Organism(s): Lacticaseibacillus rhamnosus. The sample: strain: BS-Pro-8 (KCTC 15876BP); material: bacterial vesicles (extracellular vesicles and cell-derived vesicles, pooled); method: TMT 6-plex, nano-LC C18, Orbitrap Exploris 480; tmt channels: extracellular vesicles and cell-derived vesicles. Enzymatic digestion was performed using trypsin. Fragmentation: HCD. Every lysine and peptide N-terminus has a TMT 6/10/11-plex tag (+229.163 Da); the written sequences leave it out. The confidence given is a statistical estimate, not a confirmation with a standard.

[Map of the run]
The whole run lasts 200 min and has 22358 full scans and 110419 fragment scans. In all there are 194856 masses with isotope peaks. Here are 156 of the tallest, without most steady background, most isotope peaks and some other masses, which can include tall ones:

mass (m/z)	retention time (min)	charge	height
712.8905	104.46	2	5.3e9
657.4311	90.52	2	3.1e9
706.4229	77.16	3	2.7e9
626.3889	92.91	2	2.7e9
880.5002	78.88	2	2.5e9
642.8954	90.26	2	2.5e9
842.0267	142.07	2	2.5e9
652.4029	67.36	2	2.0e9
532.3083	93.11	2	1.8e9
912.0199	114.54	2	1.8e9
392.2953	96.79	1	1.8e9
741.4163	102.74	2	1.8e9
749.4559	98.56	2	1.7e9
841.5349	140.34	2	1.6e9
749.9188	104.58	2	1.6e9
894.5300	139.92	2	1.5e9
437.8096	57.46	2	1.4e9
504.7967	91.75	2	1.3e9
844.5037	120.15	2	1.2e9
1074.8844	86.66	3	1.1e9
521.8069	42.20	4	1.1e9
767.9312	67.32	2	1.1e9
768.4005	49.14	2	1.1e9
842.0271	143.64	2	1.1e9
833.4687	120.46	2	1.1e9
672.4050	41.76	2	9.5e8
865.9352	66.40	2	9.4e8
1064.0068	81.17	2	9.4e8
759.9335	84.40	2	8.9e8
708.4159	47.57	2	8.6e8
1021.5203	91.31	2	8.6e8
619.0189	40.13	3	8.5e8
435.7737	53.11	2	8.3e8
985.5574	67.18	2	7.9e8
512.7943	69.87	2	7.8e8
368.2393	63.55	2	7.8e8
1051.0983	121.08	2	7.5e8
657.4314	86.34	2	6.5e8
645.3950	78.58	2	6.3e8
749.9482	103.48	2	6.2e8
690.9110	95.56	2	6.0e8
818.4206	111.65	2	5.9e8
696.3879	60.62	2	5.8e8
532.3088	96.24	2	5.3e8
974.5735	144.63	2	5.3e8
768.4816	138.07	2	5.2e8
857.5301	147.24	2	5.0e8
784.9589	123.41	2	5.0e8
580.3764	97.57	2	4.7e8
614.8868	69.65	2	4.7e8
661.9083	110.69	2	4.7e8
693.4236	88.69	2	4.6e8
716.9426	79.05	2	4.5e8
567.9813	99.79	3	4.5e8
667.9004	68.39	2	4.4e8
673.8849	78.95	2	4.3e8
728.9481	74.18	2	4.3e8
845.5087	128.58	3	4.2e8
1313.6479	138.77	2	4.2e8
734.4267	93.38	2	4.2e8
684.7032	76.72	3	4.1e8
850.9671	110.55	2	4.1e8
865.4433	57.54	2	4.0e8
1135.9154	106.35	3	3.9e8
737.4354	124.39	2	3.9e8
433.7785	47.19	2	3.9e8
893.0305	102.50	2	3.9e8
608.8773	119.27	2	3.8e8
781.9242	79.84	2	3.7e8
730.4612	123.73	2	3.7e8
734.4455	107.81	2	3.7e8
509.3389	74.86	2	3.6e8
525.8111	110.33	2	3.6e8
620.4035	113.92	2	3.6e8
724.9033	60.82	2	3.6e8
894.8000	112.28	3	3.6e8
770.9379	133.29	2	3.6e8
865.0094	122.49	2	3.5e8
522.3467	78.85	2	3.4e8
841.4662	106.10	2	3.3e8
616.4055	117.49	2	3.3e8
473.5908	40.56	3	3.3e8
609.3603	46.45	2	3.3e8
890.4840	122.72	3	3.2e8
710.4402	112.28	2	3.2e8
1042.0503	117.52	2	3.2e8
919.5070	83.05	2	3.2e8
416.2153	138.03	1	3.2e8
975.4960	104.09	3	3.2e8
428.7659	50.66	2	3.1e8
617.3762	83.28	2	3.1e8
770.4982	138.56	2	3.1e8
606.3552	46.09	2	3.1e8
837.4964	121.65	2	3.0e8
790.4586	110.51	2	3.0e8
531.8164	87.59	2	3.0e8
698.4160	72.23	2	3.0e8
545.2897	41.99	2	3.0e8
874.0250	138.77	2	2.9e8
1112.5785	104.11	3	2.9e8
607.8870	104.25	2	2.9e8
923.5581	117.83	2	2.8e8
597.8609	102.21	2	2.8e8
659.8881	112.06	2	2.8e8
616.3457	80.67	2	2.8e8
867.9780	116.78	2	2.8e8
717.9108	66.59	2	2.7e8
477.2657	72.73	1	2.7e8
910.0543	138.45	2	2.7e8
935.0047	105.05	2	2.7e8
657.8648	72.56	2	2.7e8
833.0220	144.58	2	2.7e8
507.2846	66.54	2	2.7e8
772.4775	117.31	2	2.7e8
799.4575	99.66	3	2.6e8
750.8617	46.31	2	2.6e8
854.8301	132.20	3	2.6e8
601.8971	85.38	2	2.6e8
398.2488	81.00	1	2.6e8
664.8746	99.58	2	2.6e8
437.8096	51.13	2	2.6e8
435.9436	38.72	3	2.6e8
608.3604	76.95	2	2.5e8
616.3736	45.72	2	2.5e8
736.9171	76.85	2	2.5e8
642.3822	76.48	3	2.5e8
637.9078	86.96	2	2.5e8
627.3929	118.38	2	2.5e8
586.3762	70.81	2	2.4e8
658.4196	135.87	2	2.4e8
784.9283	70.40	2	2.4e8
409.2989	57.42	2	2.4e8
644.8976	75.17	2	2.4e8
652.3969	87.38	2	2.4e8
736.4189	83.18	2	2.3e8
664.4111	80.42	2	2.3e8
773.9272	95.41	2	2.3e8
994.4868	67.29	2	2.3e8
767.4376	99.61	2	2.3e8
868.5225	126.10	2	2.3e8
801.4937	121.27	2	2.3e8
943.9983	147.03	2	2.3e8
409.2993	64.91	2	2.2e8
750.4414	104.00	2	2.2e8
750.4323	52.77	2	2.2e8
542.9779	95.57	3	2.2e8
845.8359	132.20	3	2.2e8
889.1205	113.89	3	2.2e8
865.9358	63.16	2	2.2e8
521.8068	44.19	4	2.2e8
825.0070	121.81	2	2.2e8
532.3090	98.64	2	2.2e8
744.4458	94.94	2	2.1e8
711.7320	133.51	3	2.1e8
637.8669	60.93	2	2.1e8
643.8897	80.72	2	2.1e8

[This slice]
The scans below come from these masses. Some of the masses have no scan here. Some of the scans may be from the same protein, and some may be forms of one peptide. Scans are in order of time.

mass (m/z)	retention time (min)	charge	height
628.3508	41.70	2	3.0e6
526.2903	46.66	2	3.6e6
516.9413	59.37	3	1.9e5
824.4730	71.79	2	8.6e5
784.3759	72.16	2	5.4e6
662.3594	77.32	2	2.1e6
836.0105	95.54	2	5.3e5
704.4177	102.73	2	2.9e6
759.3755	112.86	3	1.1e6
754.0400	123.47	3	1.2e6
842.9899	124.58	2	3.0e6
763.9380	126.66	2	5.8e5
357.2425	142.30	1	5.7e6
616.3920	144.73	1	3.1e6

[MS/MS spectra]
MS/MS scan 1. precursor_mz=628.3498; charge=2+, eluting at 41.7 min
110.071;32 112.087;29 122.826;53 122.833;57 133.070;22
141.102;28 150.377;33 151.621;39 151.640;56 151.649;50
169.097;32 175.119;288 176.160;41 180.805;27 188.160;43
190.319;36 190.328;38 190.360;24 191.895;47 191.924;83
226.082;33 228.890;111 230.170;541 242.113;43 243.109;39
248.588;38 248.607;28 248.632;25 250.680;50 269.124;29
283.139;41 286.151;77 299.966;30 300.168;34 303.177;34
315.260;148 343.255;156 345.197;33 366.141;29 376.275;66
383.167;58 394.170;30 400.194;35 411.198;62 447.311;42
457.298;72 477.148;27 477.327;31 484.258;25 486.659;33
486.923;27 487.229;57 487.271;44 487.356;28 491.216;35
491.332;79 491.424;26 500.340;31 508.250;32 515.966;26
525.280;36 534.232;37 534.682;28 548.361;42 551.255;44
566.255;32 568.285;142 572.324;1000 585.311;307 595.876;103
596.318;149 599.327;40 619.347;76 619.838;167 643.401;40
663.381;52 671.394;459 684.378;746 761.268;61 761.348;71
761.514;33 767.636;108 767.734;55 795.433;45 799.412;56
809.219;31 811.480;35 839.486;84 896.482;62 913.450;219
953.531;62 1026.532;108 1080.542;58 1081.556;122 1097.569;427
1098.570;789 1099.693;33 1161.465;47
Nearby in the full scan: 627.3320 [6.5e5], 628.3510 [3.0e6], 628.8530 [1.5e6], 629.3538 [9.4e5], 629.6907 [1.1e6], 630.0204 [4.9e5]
Top candidate: INDVPANQR
Match confidence: confident, 99%
Fragment ions: 112.087 imm(R-NH3), 141.102 internal-PA-CO, 169.097 internal-PA, 175.119 y1, 230.170 whole tag, 243.109 internal-NQ, 283.139 internal-PAN, 286.151 y2-NH3, 303.177 y2, 315.260 a1, 343.255 b1, 400.194 y3-NH3, 411.198 internal-PANQ, 457.298 b2, 568.285 y5-NH3, 572.324 b3, 585.311 y5, 619.347 parent-H2O²⁺, 619.838 parent-NH3²⁺, 643.401 a4, 671.394 b4, 684.378 y6, 799.412 y7, 839.486 b6, 913.450 y8, 953.531 b7

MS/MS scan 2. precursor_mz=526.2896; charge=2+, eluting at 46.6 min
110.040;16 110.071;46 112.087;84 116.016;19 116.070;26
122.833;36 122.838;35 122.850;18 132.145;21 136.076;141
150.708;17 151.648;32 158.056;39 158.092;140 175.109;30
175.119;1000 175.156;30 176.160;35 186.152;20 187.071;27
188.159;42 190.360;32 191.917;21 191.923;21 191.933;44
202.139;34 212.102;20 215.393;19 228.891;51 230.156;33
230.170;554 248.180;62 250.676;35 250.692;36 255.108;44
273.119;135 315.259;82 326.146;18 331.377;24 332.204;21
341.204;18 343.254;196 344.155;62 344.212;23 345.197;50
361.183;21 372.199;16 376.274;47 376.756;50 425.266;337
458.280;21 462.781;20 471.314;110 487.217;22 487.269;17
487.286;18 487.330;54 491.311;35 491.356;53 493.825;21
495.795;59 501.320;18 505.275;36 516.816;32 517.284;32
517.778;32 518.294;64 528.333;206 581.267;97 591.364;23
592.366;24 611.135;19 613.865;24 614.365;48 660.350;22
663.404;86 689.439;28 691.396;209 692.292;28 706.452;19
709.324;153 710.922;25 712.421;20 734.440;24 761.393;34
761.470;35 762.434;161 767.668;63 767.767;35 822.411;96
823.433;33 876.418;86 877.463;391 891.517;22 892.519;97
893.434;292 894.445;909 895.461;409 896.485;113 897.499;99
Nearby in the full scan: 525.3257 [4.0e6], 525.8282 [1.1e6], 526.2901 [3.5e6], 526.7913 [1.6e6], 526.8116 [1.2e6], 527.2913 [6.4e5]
Top candidate: LQGYADR
Match confidence: likely, 80%
Fragment ions: 112.087 imm(R-NH3), 136.076 imm(Y), 158.092 y1-NH3, 175.119 y1, 230.170 whole tag, 273.119 y2-NH3, 315.259 a1, 343.254 b1, 344.155 y3-NH3, 361.183 y3, 471.314 b2, 517.284 parent-H2O²⁺, 517.778 parent-NH3²⁺, 528.333 b3, 581.267 y5, 663.404 a4, 691.396 b4, 709.324 y6, 734.440 a5, 762.434 b5, 877.463 b6

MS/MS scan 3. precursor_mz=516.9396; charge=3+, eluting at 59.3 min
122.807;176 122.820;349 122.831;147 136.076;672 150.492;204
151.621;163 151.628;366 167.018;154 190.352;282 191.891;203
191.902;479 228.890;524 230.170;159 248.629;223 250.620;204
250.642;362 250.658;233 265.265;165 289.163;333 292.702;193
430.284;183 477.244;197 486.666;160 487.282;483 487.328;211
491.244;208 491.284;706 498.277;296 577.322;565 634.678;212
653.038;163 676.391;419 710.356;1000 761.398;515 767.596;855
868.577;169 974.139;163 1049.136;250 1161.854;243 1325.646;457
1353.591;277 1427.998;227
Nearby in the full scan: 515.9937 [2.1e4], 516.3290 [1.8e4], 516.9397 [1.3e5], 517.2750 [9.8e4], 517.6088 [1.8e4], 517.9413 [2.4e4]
Top candidate: SLM[Oxidation]VYPDSHVR
Match confidence: likely, 65%
Fragment ions: 136.076 imm(Y), 230.170 whole tag, 430.284 b2, 498.277 y4, 577.322 b3, 676.391 b4, 710.356 y6

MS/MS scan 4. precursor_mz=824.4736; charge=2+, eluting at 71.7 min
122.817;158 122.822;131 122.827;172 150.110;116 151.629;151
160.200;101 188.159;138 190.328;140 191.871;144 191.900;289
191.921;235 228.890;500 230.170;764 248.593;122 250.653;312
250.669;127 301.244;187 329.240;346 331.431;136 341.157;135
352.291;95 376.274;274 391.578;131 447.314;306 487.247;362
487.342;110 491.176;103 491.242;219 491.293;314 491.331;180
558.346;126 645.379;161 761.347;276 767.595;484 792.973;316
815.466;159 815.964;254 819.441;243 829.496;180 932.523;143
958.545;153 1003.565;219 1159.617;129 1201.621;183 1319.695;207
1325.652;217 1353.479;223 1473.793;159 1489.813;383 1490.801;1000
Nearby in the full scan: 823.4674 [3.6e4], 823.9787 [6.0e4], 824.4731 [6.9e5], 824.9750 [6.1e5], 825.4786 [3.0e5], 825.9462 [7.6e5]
Top candidate: VGATSAIENEAK
Match confidence: confident, 99%
Fragment ions: 230.170 whole tag, 301.244 a1, 329.240 b1, 376.274 y1, 447.314 y2, 558.346 b4, 645.379 b5, 815.466 parent-H2O²⁺, 815.964 parent-NH3²⁺, 819.441 y5, 829.496 b7, 932.523 y6, 958.545 b8, 1003.565 y7, 1201.621 b10, 1319.695 y11

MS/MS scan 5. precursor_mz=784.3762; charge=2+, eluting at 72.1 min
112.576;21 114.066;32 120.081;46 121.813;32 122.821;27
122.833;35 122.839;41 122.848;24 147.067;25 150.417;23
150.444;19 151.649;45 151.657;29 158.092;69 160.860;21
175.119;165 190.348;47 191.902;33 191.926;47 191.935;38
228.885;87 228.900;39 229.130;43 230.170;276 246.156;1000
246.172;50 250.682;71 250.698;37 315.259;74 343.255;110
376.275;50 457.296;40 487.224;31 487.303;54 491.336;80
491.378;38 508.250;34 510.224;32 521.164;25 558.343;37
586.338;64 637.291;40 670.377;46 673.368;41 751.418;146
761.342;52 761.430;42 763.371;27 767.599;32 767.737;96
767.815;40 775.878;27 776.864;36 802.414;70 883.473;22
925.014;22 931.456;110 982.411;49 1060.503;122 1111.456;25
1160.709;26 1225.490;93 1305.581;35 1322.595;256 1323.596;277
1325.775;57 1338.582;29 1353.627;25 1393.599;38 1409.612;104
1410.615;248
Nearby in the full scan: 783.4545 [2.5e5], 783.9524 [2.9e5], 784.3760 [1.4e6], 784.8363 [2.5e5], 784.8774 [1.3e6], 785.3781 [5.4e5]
Top candidate: LNESEEEFDAR
Match confidence: confident, 99%
Fragment ions: 120.081 imm(F), 158.092 y1-NH3, 175.119 y1, 229.130 y2-NH3, 230.170 whole tag, 246.156 y2, 315.259 a1, 343.255 b1, 457.296 b2, 508.250 y4, 558.343 a3, 586.338 b3, 637.291 y5, 673.368 b4, 802.414 b5, 931.456 b6, 982.411 y8, 1060.503 b7, 1111.456 y9, 1225.490 y10, 1305.581 b9-NH3, 1322.595 b9, 1323.596 b9 isotope

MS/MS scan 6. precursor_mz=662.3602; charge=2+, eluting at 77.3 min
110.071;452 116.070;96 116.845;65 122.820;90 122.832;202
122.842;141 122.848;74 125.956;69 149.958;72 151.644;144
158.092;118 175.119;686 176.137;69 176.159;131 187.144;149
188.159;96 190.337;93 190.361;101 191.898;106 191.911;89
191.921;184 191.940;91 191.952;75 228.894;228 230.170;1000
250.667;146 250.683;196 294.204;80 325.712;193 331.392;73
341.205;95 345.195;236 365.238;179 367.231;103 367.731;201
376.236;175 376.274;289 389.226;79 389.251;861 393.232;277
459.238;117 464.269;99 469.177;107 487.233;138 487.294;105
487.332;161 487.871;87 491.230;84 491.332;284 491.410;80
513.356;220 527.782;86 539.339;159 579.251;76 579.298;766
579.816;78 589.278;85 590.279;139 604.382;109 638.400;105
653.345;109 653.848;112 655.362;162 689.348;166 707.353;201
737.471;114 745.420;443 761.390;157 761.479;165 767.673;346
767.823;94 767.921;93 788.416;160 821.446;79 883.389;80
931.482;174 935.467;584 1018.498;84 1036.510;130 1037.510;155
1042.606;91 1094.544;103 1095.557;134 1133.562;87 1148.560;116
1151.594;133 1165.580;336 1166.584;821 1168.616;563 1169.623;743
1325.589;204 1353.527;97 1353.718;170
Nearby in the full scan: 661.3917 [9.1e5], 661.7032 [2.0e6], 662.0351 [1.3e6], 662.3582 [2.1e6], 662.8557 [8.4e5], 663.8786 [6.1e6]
Top candidate: YADQLDTIR
Match confidence: confident, 99%
Fragment ions: 158.092 y1-NH3, 175.119 y1, 230.170 whole tag, 365.238 a1, 389.251 y3, 393.232 b1, 464.269 b2, 579.298 b3, 653.345 parent-H2O²⁺, 653.848 parent-NH3²⁺, 689.348 b4-H2O, 707.353 b4, 745.420 y6, 931.482 y8, 935.467 b6, 1018.498 b7-H2O, 1036.510 b7, 1037.510 b7 isotope

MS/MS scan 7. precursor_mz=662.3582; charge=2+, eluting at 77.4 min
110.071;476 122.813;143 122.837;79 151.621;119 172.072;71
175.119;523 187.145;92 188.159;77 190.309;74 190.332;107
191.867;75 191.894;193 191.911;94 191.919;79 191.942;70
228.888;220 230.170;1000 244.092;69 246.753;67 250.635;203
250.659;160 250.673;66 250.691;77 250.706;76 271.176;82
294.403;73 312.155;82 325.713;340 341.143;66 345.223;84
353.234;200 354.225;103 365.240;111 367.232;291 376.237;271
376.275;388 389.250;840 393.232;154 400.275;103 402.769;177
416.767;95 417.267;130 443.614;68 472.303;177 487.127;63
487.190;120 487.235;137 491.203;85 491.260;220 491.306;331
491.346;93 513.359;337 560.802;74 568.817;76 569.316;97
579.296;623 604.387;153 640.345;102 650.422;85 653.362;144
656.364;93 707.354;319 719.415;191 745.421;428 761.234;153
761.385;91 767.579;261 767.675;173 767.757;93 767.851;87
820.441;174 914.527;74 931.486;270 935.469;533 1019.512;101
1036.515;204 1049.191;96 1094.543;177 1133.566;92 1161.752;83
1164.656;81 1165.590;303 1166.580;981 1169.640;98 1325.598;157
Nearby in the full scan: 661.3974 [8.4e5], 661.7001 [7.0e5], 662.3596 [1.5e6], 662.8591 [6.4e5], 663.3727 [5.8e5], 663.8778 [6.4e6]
Same precursor as scan 6 and at about the same time. Recurring here: that scan's b3, b4, b6, b7, y1, y3, y6 and y8.
Top candidate: YADQLDTIR
Match confidence: confident, 99%
Fragment ions: 175.119 y1, 230.170 whole tag, 271.176 y2-NH3, 365.240 a1, 389.250 y3, 393.232 b1, 579.296 b3, 707.354 b4, 745.421 y6, 820.441 b5, 931.486 y8, 935.469 b6, 1036.515 b7

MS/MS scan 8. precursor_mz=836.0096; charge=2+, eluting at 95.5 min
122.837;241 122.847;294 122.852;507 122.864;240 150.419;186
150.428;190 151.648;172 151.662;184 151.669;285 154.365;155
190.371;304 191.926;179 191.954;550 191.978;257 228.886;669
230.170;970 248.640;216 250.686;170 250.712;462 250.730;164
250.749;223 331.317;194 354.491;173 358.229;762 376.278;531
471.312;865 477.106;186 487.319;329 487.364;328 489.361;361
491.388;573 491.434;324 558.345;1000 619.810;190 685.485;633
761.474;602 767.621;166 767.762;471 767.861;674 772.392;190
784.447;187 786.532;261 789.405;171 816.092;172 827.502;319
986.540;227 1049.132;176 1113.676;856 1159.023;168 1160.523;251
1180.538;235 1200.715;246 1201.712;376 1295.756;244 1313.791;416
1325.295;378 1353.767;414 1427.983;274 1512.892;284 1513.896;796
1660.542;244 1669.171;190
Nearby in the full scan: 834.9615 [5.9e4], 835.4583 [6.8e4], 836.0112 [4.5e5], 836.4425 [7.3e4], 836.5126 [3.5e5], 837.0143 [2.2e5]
Top candidate: QLSPETTPVLK
Match confidence: confident, 99%
Fragment ions: 230.170 whole tag, 358.229 b1, 376.278 y1, 471.312 b2, 489.361 y2, 558.345 b3, 685.485 y4, 784.447 b5, 786.532 y5, 827.502 parent-NH3²⁺, 986.540 b7, 1113.676 y8, 1200.715 y9, 1295.756 b10, 1313.791 y10

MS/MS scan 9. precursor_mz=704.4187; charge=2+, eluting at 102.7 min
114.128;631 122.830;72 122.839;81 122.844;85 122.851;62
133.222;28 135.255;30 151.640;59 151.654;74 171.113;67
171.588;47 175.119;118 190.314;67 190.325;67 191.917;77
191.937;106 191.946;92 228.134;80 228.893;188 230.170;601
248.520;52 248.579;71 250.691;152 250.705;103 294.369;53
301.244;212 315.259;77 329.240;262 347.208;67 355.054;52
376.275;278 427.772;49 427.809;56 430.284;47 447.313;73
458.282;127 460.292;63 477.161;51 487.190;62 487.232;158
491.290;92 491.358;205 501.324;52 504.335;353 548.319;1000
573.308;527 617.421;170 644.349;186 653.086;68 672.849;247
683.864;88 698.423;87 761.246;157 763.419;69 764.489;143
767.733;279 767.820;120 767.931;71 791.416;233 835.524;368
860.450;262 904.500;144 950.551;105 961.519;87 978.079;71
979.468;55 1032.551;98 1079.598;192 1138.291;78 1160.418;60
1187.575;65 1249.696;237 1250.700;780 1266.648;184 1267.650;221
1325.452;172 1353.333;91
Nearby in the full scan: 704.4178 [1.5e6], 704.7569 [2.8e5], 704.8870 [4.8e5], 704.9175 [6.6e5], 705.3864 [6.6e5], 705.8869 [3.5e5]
Top candidate: VEDAFIGAK
Match confidence: confident, 99%
Fragment ions: 230.170 whole tag, 301.244 a1, 329.240 b1, 376.275 y1, 430.284 a2, 447.313 y2, 458.282 b2, 504.335 y3, 573.308 b3, 617.421 y4, 644.349 b4, 763.419 a5, 764.489 y5, 791.416 b5, 835.524 y6, 904.500 b6, 950.551 y7, 961.519 b7, 1032.551 b8, 1079.598 y8

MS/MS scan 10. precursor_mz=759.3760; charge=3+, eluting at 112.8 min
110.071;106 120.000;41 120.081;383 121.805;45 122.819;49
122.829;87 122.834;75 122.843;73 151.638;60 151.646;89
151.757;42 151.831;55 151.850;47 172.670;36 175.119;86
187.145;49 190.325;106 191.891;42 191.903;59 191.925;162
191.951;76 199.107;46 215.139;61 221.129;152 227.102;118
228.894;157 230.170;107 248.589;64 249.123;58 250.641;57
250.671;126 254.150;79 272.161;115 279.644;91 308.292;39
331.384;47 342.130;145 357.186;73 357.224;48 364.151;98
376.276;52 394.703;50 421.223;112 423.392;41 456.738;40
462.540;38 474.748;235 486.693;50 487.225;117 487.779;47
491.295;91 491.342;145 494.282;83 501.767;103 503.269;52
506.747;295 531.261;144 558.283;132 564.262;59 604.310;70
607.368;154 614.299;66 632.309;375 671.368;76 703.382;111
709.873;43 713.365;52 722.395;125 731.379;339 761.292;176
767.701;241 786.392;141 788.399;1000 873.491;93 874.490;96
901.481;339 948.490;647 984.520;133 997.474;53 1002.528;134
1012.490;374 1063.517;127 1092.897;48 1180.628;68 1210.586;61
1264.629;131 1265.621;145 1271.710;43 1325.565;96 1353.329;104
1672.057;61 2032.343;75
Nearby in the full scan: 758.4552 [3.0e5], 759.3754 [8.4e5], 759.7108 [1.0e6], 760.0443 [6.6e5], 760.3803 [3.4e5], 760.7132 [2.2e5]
Top candidate: DGETVGLTFDPEDIHVM[Oxidation]R
Match confidence: confident, 99%
Fragment ions: 110.071 imm(H), 120.081 imm(F), 175.119 y1, 187.145 internal-LT-CO, 199.107 internal-PE-CO, 215.139 internal-LT, 221.129 internal-TF-CO, 227.102 internal-PE, 230.170 whole tag, 249.123 internal-TF, 254.150 internal-GLT-H2O, 272.161 internal-GLT, 279.644 y4²⁺, 342.130 internal-DPE, 357.224 y3-CH4SO, 364.151 internal-TFD, 421.223 y3, 474.748 y8-CH4SO²⁺, 494.282 y4-CH4SO, 503.269 a3, 506.747 y8²⁺, 531.261 b3, 558.283 y4, 564.262 y9²⁺, 607.368 y5-CH4SO, 614.299 b4-H2O, 632.309 b4, 671.368 y5, 703.382 a5, 713.365 b5-H2O, 722.395 y6-CH4SO, 731.379 b5, 786.392 y6, 788.399 b6, 873.491 a7, 874.490 a7 isotope, 901.481 b7, 948.490 y8-CH4SO, 984.520 b8-H2O, 1002.528 b8, 1012.490 y8, 1063.517 y9-CH4SO, 1210.586 y10-CH4SO, 1264.629 b10

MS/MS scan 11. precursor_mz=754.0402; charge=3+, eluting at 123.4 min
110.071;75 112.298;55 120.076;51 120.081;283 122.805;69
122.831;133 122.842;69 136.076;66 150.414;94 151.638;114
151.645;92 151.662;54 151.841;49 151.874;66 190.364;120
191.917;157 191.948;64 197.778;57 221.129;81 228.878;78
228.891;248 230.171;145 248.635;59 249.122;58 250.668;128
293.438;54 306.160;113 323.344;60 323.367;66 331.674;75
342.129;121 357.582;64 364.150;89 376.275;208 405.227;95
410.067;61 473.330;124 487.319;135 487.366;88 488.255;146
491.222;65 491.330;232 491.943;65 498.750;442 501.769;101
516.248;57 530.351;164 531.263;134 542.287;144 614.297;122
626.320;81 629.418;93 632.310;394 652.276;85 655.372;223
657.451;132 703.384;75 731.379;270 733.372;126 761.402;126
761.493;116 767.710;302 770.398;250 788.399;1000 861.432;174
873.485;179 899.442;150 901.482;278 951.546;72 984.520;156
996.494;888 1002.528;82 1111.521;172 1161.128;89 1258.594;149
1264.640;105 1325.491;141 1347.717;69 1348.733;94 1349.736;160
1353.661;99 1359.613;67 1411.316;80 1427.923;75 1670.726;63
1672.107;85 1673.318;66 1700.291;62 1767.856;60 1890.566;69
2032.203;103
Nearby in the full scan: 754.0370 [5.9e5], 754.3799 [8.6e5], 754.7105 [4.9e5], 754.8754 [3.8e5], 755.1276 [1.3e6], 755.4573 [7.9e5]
Against scan 10, this peptide measures about 16.01 Da lighter. The peaks in common include scan 10's b3, b4, b5, b6, b7 and b8. Moved by the same mass, divided by the ion's charge: that scan's y4 to 542.287, y5 to 655.372, y6 to 770.398, y8 to 996.494, y8²⁺ to 498.750.
Top candidate: DGETVGLTFDPEDIHVMR
Match confidence: confident, 99%
Fragment ions: 110.071 imm(H), 120.081 imm(F), 221.129 internal-TF-CO, 230.171 whole tag, 249.122 internal-TF, 306.160 y2, 342.129 internal-DPE, 364.150 internal-TFD, 405.227 y3, 498.750 y8²⁺, 531.263 b3, 542.287 y4, 614.297 b4-H2O, 632.310 b4, 655.372 y5, 703.384 a5, 731.379 b5, 770.398 y6, 788.399 b6, 873.485 a7, 899.442 y7, 901.482 b7, 984.520 b8-H2O, 996.494 y8, 1002.528 b8, 1111.521 y9, 1258.594 y10

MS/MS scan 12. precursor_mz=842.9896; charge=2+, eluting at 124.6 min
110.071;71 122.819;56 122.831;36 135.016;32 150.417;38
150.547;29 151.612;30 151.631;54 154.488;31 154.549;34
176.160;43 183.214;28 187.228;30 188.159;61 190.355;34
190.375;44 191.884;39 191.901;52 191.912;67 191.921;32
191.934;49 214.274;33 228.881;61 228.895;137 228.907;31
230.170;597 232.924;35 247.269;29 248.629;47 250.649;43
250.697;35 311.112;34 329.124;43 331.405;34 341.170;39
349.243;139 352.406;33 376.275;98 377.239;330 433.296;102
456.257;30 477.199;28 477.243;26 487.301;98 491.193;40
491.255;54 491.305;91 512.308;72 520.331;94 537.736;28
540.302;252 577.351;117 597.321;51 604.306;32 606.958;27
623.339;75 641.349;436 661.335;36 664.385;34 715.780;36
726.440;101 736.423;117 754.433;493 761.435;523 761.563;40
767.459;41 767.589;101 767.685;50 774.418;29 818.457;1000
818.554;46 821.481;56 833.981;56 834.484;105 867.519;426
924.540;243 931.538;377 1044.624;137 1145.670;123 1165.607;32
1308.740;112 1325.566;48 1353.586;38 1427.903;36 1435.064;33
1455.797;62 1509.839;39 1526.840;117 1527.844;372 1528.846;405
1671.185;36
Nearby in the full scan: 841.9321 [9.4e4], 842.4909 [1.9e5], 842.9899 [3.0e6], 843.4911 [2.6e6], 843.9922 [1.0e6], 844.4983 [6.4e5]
Top candidate: FYTLLGPSGSGK
Match confidence: confident, 99%
Fragment ions: 230.170 whole tag, 349.243 a1, 376.275 y1, 377.239 b1, 433.296 y2, 512.308 a2, 520.331 y3, 540.302 b2, 577.351 y4, 623.339 b3-H2O, 641.349 b3, 664.385 y5, 726.440 a4, 736.423 b4-H2O, 754.433 b4, 761.435 y6, 818.457 y7, 833.981 parent-H2O²⁺, 834.484 parent-H2O²⁺ isotope, 867.519 b5, 924.540 b6, 931.538 y8, 1044.624 y9, 1145.670 y10, 1308.740 y11

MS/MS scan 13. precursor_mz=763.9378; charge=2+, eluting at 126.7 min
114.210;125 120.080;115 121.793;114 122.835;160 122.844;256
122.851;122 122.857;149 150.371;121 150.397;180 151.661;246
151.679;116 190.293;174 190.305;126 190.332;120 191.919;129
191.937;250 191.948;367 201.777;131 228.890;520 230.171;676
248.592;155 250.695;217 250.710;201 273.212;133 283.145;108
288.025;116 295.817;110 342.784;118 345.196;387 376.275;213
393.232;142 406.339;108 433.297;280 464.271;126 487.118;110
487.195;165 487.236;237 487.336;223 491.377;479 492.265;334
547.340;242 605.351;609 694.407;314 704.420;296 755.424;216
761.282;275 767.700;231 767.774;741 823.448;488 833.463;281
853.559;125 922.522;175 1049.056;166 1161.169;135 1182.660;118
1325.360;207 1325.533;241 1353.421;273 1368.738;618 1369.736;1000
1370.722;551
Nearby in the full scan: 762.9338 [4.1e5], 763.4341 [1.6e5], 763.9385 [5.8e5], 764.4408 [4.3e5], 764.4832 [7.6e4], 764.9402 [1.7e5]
Top candidate: DFLVEFNGK
Match confidence: confident, 99%
Fragment ions: 120.080 imm(F), 230.171 whole tag, 345.196 b1, 376.275 y1, 433.297 y2, 464.271 a2, 492.265 b2, 547.340 y3, 605.351 b3, 694.407 y4, 704.420 b4, 755.424 parent-NH3²⁺, 823.448 y5, 833.463 b5, 922.522 y6, 1182.660 y8

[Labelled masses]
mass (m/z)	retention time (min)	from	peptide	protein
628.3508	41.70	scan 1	INDVPANQR	ABC-type quaternary amine transporter (A0A0D6UBX2)
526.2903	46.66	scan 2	LQGYADR (uncertain)	ABC-type quaternary amine transporter (A0A0D6UBX2), if the peptide is right
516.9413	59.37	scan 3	SLM[Oxidation]VYPDSHVR (uncertain)	Polysaccharide deacetylase (A0AAP8J108), if the peptide is right
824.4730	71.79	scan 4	VGATSAIENEAK	Polysaccharide deacetylase (A0AAP8J108)
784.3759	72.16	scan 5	LNESEEEFDAR	ABC-type quaternary amine transporter (A0A0D6UBX2)
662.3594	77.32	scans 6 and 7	YADQLDTIR	nadK
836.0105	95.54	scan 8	QLSPETTPVLK	Polysaccharide deacetylase (A0AAP8J108)
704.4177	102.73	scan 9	VEDAFIGAK	nadK
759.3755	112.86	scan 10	DGETVGLTFDPEDIHVM[Oxidation]R	ABC-type quaternary amine transporter (A0A0D6UBX2)
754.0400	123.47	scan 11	DGETVGLTFDPEDIHVMR	ABC-type quaternary amine transporter (A0A0D6UBX2)
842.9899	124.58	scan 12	FYTLLGPSGSGK	ABC-type quaternary amine transporter (A0A0D6UBX2)
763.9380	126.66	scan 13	DFLVEFNGK	ABC-type quaternary amine transporter (A0A0D6UBX2)
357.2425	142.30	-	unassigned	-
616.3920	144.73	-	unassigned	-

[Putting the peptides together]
- Scans 1, 5, 10, 11, 12 and 13: 5 peptides of ABC-type quaternary amine transporter (CYJ91_04365, A0A0D6UBX2). These scans cover residues 33-44, 69-77, 249-257 and 327-355 of its 362 residues. Scan 2 may belong here too.
- Scans 4 and 8: 2 peptides of Polysaccharide deacetylase (CYJ91_08900, A0AAP8J108). These scans cover residues 154-164 and 190-201 of its 321 residues. Scan 3 may belong here too.
- Scans 6, 7 and 9: 2 peptides of NAD kinase (nadK, A0A0E3CQR7). These scans cover residues 55-63 and 256-264 of its 265 residues.